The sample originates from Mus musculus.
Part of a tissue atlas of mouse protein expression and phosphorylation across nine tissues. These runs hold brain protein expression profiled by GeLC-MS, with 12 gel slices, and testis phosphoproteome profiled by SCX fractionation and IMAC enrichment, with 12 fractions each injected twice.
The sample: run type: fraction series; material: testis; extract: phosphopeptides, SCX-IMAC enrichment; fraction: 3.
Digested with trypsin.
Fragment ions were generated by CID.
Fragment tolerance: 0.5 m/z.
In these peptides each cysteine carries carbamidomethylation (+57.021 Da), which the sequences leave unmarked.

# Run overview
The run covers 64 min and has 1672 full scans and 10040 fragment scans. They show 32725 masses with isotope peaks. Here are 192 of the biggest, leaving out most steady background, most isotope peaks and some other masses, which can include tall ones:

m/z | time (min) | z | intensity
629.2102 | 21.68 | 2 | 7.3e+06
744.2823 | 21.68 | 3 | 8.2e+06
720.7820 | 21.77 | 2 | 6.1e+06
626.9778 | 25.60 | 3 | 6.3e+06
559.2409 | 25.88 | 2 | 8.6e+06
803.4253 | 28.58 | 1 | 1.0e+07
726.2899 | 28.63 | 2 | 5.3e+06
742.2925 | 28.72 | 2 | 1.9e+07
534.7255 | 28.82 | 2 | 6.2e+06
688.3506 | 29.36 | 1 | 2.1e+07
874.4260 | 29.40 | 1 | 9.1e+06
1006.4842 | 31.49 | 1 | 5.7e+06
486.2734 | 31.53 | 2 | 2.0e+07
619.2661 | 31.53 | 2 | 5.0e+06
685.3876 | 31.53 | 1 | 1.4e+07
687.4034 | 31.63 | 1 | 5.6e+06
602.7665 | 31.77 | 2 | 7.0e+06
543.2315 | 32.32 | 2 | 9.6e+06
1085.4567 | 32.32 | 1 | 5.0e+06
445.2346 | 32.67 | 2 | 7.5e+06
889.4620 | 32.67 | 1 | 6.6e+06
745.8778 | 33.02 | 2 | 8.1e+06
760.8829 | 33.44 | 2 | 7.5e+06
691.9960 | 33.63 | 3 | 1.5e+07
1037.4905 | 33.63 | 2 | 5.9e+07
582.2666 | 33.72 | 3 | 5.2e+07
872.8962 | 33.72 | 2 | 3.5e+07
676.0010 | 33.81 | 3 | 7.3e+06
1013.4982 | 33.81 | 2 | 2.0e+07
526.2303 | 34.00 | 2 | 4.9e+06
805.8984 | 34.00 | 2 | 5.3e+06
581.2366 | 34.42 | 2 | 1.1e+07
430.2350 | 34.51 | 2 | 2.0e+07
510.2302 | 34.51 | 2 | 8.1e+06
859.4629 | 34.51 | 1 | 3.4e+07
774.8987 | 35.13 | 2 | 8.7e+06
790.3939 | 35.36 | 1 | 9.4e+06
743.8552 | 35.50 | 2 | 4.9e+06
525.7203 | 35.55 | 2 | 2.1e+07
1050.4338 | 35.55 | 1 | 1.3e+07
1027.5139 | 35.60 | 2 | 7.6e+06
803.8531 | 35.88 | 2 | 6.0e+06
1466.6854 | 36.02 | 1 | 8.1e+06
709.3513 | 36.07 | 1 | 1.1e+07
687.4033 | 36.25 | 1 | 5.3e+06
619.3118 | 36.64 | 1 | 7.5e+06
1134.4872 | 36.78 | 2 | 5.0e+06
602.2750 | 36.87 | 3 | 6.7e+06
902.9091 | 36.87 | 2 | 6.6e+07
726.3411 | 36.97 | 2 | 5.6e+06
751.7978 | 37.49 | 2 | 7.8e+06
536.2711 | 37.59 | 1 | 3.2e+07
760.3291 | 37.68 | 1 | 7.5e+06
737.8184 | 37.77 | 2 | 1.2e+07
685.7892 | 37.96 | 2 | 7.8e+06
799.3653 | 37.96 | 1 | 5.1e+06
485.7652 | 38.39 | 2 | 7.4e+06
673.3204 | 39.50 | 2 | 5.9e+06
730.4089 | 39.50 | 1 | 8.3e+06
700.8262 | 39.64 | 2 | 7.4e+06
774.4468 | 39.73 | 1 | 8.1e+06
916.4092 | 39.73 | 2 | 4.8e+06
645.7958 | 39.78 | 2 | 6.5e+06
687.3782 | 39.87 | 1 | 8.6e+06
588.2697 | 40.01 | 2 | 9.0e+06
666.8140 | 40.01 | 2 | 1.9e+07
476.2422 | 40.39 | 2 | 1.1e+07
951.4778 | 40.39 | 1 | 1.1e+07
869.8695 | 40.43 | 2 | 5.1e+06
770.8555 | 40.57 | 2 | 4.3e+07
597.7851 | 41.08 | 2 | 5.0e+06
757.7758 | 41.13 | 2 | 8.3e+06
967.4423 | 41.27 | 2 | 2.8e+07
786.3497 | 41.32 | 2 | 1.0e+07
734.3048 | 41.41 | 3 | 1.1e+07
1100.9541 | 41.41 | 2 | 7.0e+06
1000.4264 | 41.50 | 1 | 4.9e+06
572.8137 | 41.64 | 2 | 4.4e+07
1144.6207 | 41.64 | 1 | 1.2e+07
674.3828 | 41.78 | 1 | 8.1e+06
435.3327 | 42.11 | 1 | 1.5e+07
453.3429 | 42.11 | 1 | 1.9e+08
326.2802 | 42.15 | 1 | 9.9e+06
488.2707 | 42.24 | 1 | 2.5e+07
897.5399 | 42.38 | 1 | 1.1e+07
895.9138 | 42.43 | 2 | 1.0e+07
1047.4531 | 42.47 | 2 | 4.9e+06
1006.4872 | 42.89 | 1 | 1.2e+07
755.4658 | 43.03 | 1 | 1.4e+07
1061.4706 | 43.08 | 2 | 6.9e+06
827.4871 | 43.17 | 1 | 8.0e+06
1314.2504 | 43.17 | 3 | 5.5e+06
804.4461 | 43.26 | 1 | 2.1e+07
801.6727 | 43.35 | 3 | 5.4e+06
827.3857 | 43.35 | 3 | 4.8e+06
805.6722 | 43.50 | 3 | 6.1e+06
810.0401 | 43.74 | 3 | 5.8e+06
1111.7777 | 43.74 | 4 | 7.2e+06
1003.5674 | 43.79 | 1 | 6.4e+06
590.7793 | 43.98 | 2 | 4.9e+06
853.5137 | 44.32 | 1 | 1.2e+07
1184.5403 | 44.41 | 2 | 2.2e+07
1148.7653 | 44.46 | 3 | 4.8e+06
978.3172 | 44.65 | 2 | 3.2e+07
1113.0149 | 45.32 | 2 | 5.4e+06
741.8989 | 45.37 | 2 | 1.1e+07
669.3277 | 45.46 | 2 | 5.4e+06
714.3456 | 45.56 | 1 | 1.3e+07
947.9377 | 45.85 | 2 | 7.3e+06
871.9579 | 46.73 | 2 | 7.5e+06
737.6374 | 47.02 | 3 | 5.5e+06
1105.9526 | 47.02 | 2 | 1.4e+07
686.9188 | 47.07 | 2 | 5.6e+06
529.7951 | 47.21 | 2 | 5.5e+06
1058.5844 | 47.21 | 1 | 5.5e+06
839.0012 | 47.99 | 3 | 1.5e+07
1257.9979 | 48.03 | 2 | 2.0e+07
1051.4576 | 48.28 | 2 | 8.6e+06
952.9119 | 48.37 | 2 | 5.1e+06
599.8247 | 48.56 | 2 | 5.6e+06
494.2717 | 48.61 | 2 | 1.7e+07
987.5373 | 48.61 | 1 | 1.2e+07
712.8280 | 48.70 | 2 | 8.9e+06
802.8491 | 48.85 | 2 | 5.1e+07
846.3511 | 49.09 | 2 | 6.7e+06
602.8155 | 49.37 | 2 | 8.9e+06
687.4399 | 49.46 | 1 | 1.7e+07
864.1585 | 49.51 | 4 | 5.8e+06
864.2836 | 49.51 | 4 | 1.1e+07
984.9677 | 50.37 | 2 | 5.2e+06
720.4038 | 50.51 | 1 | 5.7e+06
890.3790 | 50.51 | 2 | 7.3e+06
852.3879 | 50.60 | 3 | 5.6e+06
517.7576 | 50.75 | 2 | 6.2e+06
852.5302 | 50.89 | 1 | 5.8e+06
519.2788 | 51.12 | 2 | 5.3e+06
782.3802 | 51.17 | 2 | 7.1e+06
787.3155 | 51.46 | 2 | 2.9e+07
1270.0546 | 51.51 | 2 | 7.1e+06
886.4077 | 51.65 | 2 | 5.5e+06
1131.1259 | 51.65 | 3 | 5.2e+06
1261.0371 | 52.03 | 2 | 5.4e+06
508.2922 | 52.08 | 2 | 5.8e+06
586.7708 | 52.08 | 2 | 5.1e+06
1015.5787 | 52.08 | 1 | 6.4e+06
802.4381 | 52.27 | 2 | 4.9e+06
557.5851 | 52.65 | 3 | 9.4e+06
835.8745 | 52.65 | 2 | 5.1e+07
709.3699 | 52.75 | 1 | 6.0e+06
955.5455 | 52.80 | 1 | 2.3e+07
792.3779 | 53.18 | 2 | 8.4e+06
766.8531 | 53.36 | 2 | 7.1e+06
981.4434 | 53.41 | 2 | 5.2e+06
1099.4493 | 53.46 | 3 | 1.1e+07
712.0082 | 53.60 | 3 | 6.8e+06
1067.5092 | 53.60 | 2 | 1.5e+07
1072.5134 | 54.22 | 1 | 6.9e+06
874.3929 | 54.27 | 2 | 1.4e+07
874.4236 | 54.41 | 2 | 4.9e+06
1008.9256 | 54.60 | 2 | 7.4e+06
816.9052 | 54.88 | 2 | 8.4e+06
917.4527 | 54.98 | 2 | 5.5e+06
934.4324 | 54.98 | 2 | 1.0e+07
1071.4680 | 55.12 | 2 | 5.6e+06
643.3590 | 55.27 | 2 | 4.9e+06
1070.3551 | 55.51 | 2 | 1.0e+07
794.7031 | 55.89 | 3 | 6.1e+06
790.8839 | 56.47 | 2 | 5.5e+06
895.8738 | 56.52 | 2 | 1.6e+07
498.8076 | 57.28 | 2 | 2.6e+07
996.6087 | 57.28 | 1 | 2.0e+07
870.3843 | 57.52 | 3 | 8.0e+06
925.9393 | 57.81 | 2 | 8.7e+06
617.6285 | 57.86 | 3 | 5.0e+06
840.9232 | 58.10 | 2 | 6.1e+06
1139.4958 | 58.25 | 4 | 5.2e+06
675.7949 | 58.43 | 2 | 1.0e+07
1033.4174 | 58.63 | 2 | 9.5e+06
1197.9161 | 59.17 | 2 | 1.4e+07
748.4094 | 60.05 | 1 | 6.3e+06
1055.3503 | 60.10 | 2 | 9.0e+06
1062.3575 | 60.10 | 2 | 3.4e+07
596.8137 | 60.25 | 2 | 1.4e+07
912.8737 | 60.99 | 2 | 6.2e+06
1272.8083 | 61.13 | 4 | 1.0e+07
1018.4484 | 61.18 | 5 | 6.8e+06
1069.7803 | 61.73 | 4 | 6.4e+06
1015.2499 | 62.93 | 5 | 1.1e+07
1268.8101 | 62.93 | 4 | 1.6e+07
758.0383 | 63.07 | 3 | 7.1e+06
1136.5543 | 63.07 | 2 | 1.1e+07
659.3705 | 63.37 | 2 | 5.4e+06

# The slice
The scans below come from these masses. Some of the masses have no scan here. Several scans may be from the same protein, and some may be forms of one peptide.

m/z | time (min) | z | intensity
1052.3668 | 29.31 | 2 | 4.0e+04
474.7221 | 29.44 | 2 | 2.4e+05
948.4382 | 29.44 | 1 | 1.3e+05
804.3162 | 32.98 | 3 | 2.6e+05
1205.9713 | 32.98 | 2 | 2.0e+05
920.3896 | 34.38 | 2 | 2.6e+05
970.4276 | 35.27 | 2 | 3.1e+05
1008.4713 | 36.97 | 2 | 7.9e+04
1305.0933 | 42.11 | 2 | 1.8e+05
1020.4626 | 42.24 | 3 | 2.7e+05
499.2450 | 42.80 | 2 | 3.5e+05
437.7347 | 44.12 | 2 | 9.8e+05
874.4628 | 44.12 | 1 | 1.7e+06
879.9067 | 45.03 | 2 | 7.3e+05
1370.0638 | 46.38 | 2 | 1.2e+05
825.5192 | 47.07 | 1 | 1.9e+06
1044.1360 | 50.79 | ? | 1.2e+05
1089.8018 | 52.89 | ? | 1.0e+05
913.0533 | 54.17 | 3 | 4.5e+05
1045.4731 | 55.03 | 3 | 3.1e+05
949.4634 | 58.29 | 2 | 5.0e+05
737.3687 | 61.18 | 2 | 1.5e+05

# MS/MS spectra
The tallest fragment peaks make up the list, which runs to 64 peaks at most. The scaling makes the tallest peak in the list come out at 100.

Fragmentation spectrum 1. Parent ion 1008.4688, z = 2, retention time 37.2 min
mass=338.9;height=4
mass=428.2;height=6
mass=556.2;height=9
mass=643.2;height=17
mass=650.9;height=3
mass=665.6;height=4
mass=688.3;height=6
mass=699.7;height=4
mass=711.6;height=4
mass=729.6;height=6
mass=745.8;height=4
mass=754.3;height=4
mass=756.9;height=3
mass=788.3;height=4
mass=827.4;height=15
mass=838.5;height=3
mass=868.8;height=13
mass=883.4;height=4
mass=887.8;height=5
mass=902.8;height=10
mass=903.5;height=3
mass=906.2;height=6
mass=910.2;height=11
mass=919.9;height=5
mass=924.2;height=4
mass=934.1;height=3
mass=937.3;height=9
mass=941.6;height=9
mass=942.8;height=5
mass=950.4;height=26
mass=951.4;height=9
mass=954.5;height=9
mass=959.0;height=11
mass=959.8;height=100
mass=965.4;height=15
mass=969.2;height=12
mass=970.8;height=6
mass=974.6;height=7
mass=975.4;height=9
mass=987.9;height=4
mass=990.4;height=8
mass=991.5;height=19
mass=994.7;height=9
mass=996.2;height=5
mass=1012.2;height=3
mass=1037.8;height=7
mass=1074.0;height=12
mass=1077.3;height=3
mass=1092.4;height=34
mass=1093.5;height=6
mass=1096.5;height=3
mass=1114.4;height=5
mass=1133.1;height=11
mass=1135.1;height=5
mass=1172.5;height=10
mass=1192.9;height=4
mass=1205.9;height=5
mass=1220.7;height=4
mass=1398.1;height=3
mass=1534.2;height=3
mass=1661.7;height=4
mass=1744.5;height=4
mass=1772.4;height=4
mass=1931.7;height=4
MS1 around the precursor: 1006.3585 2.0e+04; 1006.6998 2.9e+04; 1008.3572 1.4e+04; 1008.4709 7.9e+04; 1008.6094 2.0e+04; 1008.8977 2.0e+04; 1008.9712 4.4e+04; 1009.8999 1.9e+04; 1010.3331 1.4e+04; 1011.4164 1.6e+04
Assignments: y7 = 827.4; y10 = 1092.4; b5 = 428.2; b7 = 556.2; b8 = 643.2; y10-98 = 994.7; y16-98^2 = 745.8; y19-98^2 = 838.5; parent-98^2 = 959.8; y10+i = 1093.5
Leading candidate: (ac)-AEAGGAGSPALPPAPPHGS(ph)PR
ID confidence: 0.90
Runners-up: n/a

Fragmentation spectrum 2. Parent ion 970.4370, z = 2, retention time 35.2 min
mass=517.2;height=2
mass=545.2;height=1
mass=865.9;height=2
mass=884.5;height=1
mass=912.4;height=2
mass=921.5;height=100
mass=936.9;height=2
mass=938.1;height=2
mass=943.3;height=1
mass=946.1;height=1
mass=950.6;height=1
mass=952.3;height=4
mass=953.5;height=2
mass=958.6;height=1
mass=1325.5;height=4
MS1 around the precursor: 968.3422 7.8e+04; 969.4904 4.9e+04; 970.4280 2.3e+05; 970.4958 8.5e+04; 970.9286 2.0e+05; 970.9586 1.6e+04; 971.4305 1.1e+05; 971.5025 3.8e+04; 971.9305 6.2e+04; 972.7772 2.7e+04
Assignments: y5 = 517.2; b8-98 = 884.5; b13-98 = 1325.5; parent-98^2 = 921.5
Leading candidate: (ac)-S(ph)EREVSTAPAGTDMPAAK
ID confidence: 0.35
Runners-up: (ac)-SEREVS(ph)TAPAGTDMPAAK (prob. 0.15); (ac)-SEREVST(ph)APAGTDMPAAK (prob. 0.10); something unlisted (prob. 0.40)
Positional isomers that this scan does not fully resolve.

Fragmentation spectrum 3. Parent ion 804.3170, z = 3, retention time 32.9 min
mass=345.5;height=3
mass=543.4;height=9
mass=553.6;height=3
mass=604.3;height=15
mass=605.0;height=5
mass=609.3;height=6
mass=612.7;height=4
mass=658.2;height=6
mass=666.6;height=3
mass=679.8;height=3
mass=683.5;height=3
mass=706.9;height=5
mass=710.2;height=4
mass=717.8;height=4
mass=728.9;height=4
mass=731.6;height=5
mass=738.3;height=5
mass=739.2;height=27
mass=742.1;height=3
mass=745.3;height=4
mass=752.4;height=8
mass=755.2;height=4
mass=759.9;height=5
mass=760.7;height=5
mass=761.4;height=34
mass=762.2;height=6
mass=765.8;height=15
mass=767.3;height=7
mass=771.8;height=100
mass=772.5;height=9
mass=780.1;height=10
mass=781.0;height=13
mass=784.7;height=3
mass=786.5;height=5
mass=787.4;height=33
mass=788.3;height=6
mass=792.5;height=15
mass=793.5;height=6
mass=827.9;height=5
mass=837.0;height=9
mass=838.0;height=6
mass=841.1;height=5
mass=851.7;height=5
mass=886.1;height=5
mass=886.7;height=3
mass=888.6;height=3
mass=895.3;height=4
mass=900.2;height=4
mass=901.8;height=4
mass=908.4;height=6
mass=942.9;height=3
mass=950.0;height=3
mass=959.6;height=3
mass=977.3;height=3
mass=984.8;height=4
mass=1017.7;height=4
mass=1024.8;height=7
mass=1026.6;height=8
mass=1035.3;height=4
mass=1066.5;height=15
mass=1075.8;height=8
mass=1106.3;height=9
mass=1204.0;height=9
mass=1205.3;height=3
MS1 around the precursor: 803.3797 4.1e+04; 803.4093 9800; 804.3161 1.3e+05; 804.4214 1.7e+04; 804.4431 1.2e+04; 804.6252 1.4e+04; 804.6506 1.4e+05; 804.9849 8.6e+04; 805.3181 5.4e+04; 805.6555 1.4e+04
Assignments: y5 = 543.4; y7 = 781.0; y11^2 = 604.3; y13^2 = 752.4; y14^2 = 787.4; y16^2 = 901.8; b5 = 609.3; b8 = 908.4; b10 = 1204.0; b13^2 = 780.1; b7-98 = 739.2; b9-98 = 977.3; b10-98 = 1106.3; b10-98^2 = 553.6; b12-98^2 = 666.6; b18-98^2 = 984.8; b19-98^2 = 1035.3; b7 or y15^2 = 837.0; b19-17^2 or b19-18^2 = 1075.8; parent-98^3 = 771.8
Leading candidate: SS(ph)PKEEVAS(ph)EPEEAAS(ph)PTTPK
ID confidence: 0.75
Runners-up: S(ph)SPKEEVAS(ph)EPEEAAS(ph)PTTPK (prob. 0.10)
Positional isomers that this scan does not fully resolve.

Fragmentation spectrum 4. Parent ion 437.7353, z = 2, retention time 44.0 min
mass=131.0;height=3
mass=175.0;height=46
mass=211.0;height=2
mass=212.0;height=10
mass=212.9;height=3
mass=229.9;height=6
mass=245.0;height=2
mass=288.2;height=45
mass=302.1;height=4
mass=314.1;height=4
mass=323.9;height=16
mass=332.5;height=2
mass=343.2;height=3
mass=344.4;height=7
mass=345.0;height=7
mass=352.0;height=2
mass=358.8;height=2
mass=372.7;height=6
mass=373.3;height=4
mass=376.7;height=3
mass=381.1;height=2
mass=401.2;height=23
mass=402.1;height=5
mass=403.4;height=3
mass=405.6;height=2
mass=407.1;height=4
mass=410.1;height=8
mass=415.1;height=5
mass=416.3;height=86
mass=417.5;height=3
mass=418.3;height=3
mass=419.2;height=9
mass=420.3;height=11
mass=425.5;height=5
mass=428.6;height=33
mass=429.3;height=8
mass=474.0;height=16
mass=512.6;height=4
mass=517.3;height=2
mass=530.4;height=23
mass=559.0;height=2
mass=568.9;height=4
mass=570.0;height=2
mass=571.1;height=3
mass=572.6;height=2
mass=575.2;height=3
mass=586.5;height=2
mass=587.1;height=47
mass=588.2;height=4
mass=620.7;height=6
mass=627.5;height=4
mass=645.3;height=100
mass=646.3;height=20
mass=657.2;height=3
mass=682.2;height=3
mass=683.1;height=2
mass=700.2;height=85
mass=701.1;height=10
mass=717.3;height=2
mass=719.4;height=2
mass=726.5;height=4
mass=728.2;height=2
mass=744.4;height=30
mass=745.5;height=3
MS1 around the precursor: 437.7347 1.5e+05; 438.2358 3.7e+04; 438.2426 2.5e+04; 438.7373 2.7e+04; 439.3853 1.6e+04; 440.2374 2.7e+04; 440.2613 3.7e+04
Assignments: y1 = 175.0; y2 = 288.2; y3 = 401.2; y4 = 530.4; y5 = 645.3; y6 = 744.4; b1 = 131.0; b3 = 345.0; b4 = 474.0; b5 = 587.1; b6 = 700.2; b2-18 = 212.0; b6-18 = 682.2; parent-18^2 = 428.6; y3+i = 402.1; b5+i = 588.2; y5+i = 646.3; b6+i = 701.1; y6+i = 745.5
Leading candidate: (carb)-SVDEIIR
ID confidence: 0.90
Runners-up: n/a

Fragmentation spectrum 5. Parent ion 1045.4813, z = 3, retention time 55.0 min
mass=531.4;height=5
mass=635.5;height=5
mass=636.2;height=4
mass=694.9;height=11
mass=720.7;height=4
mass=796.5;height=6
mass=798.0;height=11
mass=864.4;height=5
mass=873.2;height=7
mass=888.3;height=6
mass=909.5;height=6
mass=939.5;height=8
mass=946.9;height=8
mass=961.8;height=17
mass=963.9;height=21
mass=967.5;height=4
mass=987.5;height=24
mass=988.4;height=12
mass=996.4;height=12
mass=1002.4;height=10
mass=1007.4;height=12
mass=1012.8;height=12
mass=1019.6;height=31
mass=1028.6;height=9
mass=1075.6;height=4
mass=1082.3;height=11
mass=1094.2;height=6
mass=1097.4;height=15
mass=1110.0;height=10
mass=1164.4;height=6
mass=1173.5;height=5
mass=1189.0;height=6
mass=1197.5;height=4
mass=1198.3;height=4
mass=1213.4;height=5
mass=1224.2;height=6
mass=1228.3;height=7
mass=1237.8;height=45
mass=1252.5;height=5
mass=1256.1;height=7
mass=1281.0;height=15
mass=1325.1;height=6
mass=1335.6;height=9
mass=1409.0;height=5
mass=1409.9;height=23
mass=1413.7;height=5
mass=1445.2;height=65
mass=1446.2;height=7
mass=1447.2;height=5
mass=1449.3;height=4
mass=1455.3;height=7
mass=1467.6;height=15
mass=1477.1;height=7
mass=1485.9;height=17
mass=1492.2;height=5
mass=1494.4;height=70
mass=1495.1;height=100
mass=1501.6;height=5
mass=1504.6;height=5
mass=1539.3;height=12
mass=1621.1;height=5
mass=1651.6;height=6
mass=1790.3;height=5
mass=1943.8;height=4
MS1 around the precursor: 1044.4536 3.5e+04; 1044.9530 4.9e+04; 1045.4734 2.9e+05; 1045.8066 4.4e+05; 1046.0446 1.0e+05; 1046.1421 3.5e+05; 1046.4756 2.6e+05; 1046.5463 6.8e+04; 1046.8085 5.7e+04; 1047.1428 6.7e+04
Assignments: y14 = 1467.6; y15^2 = 798.0; y19^2 = 1019.6; y23^2 = 1237.8; b10 = 1097.4; b17^2 = 946.9; b26^2 = 1409.9; b27^2 = 1445.2; b28^2 = 1495.1; y18-18^2 = 961.8; b28-18^2 = 1485.9; y24^2 or b24^2 = 1281.0; parent-98^3 = 1012.8
Leading candidate: IEPFSSPPELPDVMKPQDSGGS(ph)ANEQAVQ
ID confidence: 0.65
Runners-up: IEPFSSPPELPDVMKPQDS(ph)GGSANEQAVQ (prob. 0.30)
Positional isomers that this scan does not fully resolve.

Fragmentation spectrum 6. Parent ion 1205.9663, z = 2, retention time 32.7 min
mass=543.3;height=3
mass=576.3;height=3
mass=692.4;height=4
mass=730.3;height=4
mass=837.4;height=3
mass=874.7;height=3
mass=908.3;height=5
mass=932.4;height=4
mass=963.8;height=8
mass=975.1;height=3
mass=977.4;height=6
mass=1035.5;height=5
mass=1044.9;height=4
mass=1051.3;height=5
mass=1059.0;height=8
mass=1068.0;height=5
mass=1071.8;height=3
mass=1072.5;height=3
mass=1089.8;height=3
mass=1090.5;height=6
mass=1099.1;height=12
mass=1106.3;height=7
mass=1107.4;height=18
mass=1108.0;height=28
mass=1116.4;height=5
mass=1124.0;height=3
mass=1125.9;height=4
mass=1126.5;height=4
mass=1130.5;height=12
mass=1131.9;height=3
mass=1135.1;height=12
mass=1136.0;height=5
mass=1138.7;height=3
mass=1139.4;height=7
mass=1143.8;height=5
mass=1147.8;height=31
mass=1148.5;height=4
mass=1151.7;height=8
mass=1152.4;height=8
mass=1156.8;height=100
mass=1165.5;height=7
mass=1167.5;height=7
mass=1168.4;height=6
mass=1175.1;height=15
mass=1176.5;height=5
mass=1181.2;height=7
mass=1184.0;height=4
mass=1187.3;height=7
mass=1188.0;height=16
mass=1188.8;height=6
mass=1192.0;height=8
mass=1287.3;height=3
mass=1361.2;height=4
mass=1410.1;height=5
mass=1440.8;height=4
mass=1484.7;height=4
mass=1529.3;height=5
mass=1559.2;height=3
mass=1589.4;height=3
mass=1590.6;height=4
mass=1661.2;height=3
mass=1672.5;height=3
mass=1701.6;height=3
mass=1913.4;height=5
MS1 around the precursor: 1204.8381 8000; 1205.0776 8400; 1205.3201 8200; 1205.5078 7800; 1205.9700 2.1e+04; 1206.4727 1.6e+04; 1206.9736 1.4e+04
Assignments: y5 = 543.3; b7 = 837.4; b8 = 908.3; b15 = 1701.6; y6-18 = 692.4; b9-98 = 977.4; b10-98 = 1106.3; b10-17 = 1187.3; b19-98^2 = 1035.5; a10 = 1176.5; parent-98^2 = 1156.8
Leading candidate: SS(ph)PKEEVAS(ph)EPEEAAS(ph)PTTPK
ID confidence: 0.30
Runners-up: SS(ph)PKEEVASEPEEAAS(ph)PTT(ph)PK (prob. 0.15); S(ph)SPKEEVAS(ph)EPEEAAS(ph)PTTPK (prob. 0.15); S(ph)SPKEEVASEPEEAAS(ph)PTT(ph)PK (prob. 0.05); something unlisted (prob. 0.35)
Positional isomers that this scan does not fully resolve.

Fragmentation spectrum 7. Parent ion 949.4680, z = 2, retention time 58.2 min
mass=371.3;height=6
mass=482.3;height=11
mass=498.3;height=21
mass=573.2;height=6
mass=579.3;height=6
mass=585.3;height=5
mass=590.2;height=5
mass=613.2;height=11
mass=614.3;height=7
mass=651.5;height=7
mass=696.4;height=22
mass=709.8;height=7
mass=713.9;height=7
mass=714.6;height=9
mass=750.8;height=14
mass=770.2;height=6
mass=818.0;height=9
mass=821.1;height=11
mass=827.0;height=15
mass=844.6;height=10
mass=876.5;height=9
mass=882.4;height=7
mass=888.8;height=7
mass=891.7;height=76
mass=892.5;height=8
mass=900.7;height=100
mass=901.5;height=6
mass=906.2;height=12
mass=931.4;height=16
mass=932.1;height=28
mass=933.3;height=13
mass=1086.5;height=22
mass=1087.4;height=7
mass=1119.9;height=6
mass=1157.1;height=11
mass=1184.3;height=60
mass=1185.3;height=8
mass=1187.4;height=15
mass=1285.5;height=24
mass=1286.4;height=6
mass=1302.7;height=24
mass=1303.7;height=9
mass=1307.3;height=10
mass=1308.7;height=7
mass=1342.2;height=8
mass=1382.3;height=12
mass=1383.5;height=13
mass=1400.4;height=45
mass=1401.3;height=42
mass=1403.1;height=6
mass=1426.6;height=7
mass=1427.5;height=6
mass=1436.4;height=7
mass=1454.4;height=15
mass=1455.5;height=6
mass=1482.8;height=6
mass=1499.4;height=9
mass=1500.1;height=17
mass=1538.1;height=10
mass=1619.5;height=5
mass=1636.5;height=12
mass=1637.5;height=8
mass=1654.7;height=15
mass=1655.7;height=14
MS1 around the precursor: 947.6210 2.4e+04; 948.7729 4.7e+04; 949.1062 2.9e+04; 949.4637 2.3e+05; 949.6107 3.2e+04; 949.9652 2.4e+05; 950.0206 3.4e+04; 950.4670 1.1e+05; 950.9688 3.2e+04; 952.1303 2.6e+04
Assignments: y5 = 573.2; y8 = 906.2; y10 = 1184.3; y11 = 1285.5; y12 = 1400.4; y13 = 1499.4; b5 = 498.3; b6 = 613.2; b13 = 1454.4; b15 = 1654.7; y10-98 = 1086.5; y11-98 = 1187.4; y12-98 = 1302.7; y12-17 = 1383.5; b7-18 = 696.4; b13-18 = 1436.4; b15-18 = 1636.5; a4 = 371.3; a6 = 585.3; a13 = 1426.6; parent-98^2 = 900.7; y10+i = 1185.3; y11+i = 1286.4; y12-98+i = 1303.7; y12+i = 1401.3; b13+i = 1455.5; b15-18+i = 1637.5; b15+i = 1655.7
Leading candidate: LDGLVDTPT(ph)GYIESLPK
ID confidence: 0.95
Runners-up: n/a

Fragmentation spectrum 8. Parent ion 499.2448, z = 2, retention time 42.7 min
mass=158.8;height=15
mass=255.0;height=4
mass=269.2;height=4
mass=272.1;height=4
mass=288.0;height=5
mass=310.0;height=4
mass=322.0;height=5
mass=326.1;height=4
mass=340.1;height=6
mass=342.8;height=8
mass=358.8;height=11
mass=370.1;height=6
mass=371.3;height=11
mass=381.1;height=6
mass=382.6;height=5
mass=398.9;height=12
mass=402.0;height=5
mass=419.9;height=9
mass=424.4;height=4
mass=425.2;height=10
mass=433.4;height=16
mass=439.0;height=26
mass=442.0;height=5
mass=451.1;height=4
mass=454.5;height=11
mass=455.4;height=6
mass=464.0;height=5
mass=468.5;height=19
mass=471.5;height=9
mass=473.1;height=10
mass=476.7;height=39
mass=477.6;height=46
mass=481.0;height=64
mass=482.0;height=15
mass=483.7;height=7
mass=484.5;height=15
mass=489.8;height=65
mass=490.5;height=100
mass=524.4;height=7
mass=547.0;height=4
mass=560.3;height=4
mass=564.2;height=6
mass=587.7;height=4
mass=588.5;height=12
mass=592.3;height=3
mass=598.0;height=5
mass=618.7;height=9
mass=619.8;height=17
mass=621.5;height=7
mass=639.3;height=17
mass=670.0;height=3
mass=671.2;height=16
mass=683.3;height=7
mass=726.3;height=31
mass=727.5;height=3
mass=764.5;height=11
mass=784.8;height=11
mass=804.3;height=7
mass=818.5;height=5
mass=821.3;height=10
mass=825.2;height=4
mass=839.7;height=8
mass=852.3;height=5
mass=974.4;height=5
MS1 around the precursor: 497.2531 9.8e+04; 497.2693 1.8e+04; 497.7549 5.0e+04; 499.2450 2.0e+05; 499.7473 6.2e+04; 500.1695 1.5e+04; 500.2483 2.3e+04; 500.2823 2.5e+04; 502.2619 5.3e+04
Assignments: y2 = 310.0; y3 = 439.0; y5 = 639.3; y6 = 726.3; b1 = 158.8; b2 = 272.1; b3 = 358.8; y7-18 = 821.3; b6-18 = 670.0; parent-18^2 = 490.5; y6+i = 727.5
Leading candidate: (carb)-DISLSEYK
ID confidence: 0.80
Runners-up: something unlisted (prob. 0.20)

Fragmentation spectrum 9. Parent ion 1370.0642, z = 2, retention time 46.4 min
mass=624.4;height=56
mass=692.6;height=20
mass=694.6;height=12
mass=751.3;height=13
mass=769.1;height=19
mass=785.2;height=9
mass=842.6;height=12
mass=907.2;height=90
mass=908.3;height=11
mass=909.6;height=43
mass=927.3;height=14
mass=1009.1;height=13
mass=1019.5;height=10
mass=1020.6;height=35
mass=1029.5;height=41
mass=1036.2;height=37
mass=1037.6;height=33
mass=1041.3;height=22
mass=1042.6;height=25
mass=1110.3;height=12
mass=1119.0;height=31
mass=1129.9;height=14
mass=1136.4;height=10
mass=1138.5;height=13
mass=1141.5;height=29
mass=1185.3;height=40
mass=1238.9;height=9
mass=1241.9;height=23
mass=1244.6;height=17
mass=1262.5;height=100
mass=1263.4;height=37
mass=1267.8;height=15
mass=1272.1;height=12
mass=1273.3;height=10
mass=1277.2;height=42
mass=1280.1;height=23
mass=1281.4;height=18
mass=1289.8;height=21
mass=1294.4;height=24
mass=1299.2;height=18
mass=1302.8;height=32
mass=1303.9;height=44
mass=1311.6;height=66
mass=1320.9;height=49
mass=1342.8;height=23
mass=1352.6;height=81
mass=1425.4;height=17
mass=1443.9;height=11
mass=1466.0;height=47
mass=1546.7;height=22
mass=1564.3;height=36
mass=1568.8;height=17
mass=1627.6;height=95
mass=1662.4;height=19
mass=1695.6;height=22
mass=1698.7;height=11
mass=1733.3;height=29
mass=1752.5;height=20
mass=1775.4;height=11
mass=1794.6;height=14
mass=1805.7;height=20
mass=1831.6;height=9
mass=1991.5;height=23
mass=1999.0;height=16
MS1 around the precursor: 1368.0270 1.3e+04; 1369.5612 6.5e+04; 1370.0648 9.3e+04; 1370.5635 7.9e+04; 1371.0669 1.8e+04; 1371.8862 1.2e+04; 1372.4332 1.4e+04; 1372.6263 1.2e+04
Assignments: y7 = 907.2; y8 = 1036.2; y10 = 1262.5; y20^2 = 1185.3; y21^2 = 1241.9; b7 = 624.4; b10 = 927.3; b11 = 1041.3; b17 = 1831.6; b18 = 1991.5; y11-18 = 1425.4; y17-98^2 = 1009.1; y20-98^2 = 1136.4; b12-98 = 1110.3; parent-98^2 = 1320.9; y7+i = 908.3; y10+i = 1263.4
Leading candidate: LAALALASSENS(ph)ST(ph)PEECEEVNEK via the M+1 peak
ID confidence: 0.45
Runners-up: LAALALASSENSS(ph)T(ph)PEECEEVNEK via the M+1 peak (prob. 0.35); LAALALASSENS(ph)S(ph)TPEECEEVNEK via the M+1 peak (prob. 0.10)
Positional isomers that this scan does not fully resolve.

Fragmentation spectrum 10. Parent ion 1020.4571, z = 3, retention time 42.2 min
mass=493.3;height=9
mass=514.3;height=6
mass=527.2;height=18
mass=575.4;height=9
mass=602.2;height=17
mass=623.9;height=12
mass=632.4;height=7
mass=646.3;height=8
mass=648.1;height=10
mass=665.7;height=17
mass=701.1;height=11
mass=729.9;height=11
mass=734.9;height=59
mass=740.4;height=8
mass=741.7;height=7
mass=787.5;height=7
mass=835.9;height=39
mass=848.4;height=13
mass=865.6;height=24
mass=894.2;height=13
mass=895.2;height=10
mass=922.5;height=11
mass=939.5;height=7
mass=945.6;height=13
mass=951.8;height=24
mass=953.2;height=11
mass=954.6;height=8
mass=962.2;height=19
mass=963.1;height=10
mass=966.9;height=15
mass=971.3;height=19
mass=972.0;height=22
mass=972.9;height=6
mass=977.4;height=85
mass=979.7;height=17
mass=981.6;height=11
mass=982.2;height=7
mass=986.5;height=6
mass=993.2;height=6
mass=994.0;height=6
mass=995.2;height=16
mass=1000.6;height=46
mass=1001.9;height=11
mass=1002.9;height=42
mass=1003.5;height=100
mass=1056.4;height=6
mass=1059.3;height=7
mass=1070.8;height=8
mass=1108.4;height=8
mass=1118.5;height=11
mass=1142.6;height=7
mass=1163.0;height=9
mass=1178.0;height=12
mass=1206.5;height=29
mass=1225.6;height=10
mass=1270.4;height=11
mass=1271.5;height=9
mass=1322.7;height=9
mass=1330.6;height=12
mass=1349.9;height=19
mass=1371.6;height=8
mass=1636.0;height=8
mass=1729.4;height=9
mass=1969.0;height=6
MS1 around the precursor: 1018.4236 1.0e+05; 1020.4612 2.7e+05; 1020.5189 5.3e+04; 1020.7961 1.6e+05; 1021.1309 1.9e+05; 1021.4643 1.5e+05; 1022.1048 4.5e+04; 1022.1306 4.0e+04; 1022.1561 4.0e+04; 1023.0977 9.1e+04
Assignments: y6 = 734.9; y12^2 = 665.7; y15^2 = 835.9; y20^2 = 1056.4; y23^2 = 1178.0; y24^2 = 1206.5; b5 = 648.1; b12^2 = 602.2; b17^2 = 865.6; b20 = 1969.0; b23^2 = 1163.0; y7-18 = 848.4; y27-98^2 = 1322.7; y12 or b26^2 = 1330.6
Leading candidate: (ac)-M(ox)QNSEGGADSPASVALRPAAQPMPAS(ph)PQR
ID confidence: 0.90
Runners-up: n/a

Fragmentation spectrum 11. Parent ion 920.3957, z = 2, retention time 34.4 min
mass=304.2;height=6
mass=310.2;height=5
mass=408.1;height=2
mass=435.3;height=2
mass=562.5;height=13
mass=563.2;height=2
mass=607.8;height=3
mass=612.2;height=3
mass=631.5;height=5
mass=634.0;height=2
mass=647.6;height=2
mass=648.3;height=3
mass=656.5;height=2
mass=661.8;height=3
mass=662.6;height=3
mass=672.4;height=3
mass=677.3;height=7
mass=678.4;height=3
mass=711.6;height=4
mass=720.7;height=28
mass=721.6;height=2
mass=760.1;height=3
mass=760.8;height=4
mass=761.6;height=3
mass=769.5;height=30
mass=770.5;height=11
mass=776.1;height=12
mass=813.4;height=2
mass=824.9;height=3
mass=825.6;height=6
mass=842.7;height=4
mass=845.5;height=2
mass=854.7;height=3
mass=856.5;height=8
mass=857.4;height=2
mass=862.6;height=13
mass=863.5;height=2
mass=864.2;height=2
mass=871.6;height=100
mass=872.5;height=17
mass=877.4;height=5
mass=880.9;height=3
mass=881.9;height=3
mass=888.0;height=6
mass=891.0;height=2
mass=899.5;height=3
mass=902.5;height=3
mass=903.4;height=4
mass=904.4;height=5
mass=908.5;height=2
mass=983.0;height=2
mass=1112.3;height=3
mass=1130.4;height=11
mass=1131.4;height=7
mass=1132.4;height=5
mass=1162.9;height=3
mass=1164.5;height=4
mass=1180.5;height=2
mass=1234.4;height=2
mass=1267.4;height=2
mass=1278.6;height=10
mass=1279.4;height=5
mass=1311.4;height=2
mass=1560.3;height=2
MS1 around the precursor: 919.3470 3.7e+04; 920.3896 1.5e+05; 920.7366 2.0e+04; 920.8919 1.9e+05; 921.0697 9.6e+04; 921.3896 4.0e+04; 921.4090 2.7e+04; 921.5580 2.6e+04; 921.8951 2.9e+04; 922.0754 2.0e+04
Assignments: y5 = 562.5; y6 = 677.3; y7 = 776.1; y8 = 904.4; y10 = 1130.4; y11^2 = 656.5; y13^2 = 769.5; b10 = 1278.6; b5-98 = 612.2; b10-98 = 1180.5; b11-98 = 1267.4; y12^2 or y13-98^2 = 720.7; parent-98^2 = 871.6; y6+i = 678.4; y10+i = 1131.4; b10+i = 1279.4
Leading candidate: (ac)-MEPET(ph)PEKVDSAQEK
ID confidence: 0.99
Runners-up: n/a

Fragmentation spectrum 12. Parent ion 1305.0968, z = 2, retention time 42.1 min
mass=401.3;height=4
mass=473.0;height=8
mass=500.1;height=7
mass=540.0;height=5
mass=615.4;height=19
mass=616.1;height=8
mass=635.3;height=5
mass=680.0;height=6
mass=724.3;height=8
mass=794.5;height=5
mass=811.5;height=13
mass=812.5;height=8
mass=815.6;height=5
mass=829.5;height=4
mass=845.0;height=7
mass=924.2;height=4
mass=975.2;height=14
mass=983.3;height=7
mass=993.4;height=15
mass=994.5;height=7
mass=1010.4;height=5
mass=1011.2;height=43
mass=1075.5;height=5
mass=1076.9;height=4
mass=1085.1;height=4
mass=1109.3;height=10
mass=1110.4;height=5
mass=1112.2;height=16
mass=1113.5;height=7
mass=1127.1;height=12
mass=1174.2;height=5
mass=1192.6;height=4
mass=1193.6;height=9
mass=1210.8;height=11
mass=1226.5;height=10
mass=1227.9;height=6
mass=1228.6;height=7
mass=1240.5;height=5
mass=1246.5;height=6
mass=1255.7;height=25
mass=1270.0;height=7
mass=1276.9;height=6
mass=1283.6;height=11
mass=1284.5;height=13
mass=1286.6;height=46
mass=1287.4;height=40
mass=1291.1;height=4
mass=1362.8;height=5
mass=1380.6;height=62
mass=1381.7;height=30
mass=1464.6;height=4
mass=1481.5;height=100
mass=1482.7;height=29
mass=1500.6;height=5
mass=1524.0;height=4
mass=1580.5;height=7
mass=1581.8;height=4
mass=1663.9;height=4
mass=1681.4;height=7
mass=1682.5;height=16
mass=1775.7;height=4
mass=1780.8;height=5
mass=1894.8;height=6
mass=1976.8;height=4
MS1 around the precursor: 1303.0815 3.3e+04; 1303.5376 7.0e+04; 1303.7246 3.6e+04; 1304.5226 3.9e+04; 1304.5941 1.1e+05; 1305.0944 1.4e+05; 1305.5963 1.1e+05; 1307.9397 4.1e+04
Assignments: y3 = 401.3; y4 = 500.1; y5 = 615.4; y11 = 1226.5; y12 = 1283.6; y13 = 1380.6; y14 = 1481.5; y17 = 1780.8; b12 = 1228.6; y10-17 = 1112.2; y14-17 = 1464.6; b7-98 = 616.1; b9-98 = 829.5; b10-18 = 1010.4; b10-17 = 1011.2; b11-18 = 1109.3; b14-98 = 1284.5; b18-18 = 1775.7; b20-17 = 1976.8; parent-98^2 = 1255.7; y13+i = 1381.7
Leading candidate: S(ph)SSIDGSNVTVTPGPGEQTVDVEPR via the M+1 peak
ID confidence: 0.40
Runners-up: SSSIDGS(ph)NVTVTPGPGEQTVDVEPR via the M+1 peak (prob. 0.25); SSS(ph)IDGSNVTVTPGPGEQTVDVEPR via the M+1 peak (prob. 0.15); SS(ph)SIDGSNVTVTPGPGEQTVDVEPR via the M+1 peak (prob. 0.15)
Positional isomers that this scan does not fully resolve.

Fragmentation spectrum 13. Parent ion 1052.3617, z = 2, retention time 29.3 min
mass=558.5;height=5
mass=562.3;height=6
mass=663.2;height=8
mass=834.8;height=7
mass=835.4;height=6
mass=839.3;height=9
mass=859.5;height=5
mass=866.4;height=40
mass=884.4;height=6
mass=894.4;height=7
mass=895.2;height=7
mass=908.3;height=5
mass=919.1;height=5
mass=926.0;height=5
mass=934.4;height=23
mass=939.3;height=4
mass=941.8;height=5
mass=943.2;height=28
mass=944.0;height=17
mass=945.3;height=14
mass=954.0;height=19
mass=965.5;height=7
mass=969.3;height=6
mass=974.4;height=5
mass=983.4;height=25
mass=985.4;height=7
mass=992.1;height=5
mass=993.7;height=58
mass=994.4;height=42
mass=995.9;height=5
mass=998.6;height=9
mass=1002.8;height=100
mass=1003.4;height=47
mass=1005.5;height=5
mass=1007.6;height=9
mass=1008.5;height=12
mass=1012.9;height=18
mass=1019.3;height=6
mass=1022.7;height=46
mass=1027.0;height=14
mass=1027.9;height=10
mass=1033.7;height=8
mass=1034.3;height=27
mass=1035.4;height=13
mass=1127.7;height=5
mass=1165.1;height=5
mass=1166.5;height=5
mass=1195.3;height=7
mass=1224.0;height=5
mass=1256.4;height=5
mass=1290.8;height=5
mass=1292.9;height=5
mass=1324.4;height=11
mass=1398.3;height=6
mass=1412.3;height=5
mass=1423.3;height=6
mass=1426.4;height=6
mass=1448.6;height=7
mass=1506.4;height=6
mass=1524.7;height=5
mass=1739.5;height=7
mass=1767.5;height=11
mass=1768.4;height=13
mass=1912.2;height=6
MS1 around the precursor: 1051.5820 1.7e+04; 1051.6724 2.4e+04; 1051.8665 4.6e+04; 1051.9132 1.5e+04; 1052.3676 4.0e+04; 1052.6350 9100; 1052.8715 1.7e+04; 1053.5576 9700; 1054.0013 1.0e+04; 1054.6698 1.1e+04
Assignments: y8 = 939.3; b7 = 839.3; b9 = 983.4; b15 = 1767.5; y11-98 = 1166.5; y13-98 = 1448.6; b11-98 = 1195.3; b12-98 = 1324.4; b13-17 = 1506.4; b15-98^2 = 835.4; b17-98^2 = 943.2; a15 = 1739.5; y6-18 or b12-98^2 = 663.2; parent-98^2 = 1002.8; b15+i = 1768.4
Leading candidate: KLDAES(ph)DGST(ph)EETDESET via the M+1 peak
ID confidence: 0.35
Runners-up: KLDAES(ph)DGS(ph)TEETDESET via the M+1 peak (prob. 0.25); KLDAES(ph)DGSTEET(ph)DESET via the M+1 peak (prob. 0.15); something unlisted (prob. 0.25)
Positional isomers that this scan does not fully resolve.

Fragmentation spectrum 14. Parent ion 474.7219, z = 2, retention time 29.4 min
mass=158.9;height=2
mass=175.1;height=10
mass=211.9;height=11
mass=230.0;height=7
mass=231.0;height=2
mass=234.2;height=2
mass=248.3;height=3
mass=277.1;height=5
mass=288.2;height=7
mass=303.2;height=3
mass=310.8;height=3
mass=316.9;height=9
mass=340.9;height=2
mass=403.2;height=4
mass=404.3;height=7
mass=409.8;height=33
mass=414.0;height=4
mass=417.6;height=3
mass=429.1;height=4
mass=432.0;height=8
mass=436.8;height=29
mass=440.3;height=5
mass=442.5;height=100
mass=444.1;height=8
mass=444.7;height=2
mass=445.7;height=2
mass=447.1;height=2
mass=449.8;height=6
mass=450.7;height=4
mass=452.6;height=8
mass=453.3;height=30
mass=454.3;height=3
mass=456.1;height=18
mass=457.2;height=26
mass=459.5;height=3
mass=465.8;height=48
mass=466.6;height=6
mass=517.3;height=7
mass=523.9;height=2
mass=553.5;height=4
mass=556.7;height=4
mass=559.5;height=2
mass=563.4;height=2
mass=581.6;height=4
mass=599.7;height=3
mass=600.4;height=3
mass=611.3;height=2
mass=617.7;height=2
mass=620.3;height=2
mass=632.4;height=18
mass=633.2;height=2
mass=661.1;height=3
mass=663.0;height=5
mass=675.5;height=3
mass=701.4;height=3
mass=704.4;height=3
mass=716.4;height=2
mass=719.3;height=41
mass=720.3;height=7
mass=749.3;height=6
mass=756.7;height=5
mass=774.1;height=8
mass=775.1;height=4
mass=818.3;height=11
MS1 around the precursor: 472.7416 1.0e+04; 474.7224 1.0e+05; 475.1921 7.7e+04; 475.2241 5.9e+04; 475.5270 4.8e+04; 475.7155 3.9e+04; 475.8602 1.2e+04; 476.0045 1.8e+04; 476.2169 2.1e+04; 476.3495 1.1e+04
Assignments: y1 = 175.1; y2 = 288.2; y3 = 403.2; y4 = 517.3; y5 = 632.4; y6 = 719.3; y7 = 818.3; y7^2 = 409.8; b2 = 230.0; b4 = 432.0; b6 = 661.1; b7 = 774.1; y6-18 = 701.4; b2-18 = 211.9; b4-18 = 414.0; b3 or y5^2 = 316.9; parent-18^2 = 465.8; y6+i = 720.3; b7+i = 775.1
Leading candidate: (carb)-SVSDNDIR
ID confidence: 0.85
Runners-up: something unlisted (prob. 0.15)

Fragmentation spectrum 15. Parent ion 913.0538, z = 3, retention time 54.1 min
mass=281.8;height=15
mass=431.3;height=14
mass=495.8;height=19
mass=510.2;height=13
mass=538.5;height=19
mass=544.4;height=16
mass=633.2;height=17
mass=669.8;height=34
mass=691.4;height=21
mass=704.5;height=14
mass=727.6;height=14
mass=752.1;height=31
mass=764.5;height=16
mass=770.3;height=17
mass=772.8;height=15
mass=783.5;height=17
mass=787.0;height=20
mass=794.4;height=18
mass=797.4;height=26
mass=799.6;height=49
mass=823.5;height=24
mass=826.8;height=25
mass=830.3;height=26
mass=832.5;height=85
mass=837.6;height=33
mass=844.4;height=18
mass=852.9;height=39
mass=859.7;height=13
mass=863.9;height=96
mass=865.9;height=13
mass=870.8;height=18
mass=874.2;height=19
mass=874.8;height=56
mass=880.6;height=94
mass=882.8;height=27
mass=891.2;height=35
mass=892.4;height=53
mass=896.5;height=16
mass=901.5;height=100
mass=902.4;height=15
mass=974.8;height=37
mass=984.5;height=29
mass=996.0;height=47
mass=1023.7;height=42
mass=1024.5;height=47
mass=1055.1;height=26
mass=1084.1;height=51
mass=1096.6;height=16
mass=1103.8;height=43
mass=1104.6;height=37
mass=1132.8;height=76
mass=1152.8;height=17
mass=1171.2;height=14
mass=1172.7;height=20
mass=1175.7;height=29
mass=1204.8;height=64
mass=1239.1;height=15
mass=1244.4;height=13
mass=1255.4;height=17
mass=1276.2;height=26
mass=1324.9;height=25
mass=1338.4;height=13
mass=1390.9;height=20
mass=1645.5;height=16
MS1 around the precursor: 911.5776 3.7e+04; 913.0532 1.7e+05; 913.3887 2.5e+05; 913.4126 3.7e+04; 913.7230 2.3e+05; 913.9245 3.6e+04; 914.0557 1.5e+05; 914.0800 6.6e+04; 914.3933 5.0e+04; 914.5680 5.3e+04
Assignments: y11^2 = 669.8; y12^2 = 727.6; y18^2 = 1023.7; y20^2 = 1132.8; y22^2 = 1204.8; y23^3 = 832.5; b22^2 = 1152.8; y19-98^2 = 1055.1; y23-18^2 = 1239.1; b16-18^2 = 770.3; b7 or b14-18^2 = 691.4; y14-98^2 or y22-18^3 = 797.4; y14-18^2 or y24-98^3 = 837.6; y19^2 or b22-98^2 = 1103.8; parent-98^3 = 880.6
Leading candidate: (ac)-SISGSGCGSPNS(ph)ADASNDFKELWTK
ID confidence: 0.55
Runners-up: (ac)-SISGSGCGS(ph)PNSADASNDFKELWTK (prob. 0.30); something unlisted (prob. 0.15)
Positional isomers that this scan does not fully resolve.

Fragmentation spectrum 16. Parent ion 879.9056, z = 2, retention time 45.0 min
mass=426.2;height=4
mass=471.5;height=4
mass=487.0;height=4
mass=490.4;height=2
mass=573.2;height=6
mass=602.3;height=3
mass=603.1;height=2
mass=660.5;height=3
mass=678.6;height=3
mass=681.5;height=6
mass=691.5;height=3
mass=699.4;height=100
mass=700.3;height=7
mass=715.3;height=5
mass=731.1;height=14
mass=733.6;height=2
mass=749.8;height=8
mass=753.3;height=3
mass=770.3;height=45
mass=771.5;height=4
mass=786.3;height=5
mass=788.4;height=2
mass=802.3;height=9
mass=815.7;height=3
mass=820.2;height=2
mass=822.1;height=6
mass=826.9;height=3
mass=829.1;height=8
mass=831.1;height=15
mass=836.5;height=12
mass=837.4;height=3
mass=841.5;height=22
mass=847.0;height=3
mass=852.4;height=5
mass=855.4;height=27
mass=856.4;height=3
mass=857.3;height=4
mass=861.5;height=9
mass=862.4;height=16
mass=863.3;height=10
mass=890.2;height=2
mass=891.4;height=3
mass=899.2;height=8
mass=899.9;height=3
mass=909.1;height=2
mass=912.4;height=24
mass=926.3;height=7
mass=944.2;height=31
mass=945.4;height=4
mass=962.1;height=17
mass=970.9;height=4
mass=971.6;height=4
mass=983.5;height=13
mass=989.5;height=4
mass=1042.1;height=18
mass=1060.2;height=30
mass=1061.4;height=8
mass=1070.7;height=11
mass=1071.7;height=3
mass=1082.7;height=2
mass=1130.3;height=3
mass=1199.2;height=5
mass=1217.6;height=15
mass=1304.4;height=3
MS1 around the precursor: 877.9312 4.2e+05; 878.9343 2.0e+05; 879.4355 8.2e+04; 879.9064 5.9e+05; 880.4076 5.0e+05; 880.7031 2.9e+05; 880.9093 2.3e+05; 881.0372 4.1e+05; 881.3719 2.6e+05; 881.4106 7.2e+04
Assignments: y6 = 602.3; y7 = 699.4; y8 = 770.3; y9 = 841.5; y10 = 912.4; y11 = 983.5; y12 = 1070.7; y13 = 1217.6; y17^2 = 836.5; b11 = 1060.2; y8-17 = 753.3; b8-18 = 829.1; b9-98 = 820.2; b10-98 = 891.4; a9 = 890.2; parent-98^2 = 831.1; y7+i = 700.3; y8+i = 771.5; y12+i = 1071.7
Leading candidate: SSS(ph)AEFSAAAAPGSALVR
ID confidence: 0.55
Runners-up: SS(ph)SAEFSAAAAPGSALVR (prob. 0.25); S(ph)SSAEFSAAAAPGSALVR (prob. 0.10)
Positional isomers that this scan does not fully resolve.

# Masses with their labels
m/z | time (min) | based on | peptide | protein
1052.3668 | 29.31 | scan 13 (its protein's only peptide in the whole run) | KLDAES(ph)DGST(ph)EETDESET via the M+1 peak (only a guess) | Cstpp1, if the peptide is right (rests on one peptide)
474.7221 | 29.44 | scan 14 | (carb)-SVSDNDIR | Vcp
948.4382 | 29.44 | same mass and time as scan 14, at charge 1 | (carb)-SVSDNDIR | Vcp
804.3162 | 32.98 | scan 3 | SS(ph)PKEEVAS(ph)EPEEAAS(ph)PTTPK (site uncertain) | Nop56
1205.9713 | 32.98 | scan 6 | SS(ph)PKEEVAS(ph)EPEEAAS(ph)PTTPK (only a guess) | Nop56, if the peptide is right
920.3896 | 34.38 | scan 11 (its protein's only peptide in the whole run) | (ac)-MEPET(ph)PEKVDSAQEK | Ahi1 (rests on one peptide)
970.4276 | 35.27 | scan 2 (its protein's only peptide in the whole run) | (ac)-S(ph)EREVSTAPAGTDMPAAK (only a guess) | Eed, if the peptide is right (rests on one peptide)
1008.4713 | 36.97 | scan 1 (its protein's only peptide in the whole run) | (ac)-AEAGGAGSPALPPAPPHGS(ph)PR | Kat2b (rests on one peptide)
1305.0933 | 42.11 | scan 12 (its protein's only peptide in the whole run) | S(ph)SSIDGSNVTVTPGPGEQTVDVEPR via the M+1 peak (site uncertain) | Trerf1 (or a close relative) (rests on one peptide)
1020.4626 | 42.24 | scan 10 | (ac)-M(ox)QNSEGGADSPASVALRPAAQPMPAS(ph)PQR | Rfx2
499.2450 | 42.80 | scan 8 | (carb)-DISLSEYK (uncertain) | Prdx1, if the peptide is right
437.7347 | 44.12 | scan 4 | (carb)-SVDEIIR | Prdx1
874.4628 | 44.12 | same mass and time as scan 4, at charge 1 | (carb)-SVDEIIR | Prdx1
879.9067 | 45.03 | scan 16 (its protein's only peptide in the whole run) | SSS(ph)AEFSAAAAPGSALVR (site uncertain) | Zfyve26 (rests on one peptide)
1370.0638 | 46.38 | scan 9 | LAALALASSENS(ph)ST(ph)PEECEEVNEK via the M+1 peak (site uncertain) | Nop56
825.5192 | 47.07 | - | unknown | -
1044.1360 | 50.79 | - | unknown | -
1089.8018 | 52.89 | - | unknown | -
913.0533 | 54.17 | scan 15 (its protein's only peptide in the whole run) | (ac)-SISGSGCGSPNS(ph)ADASNDFKELWTK (site uncertain) | Rbbp8 (rests on one peptide)
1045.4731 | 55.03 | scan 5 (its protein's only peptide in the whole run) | IEPFSSPPELPDVMKPQDSGGS(ph)ANEQAVQ (site uncertain) | Elob (rests on one peptide)
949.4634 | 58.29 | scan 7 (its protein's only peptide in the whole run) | LDGLVDTPT(ph)GYIESLPK | Nap1l1 (rests on one peptide)
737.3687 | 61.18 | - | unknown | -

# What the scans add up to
- Scans 3 and 9: 2 peptides of Nucleolar protein 56 (Nop56, Q9D6Z1). These scans cover residues 454-477 and 528-548 of its 580 residues. Scan 6 may belong here too.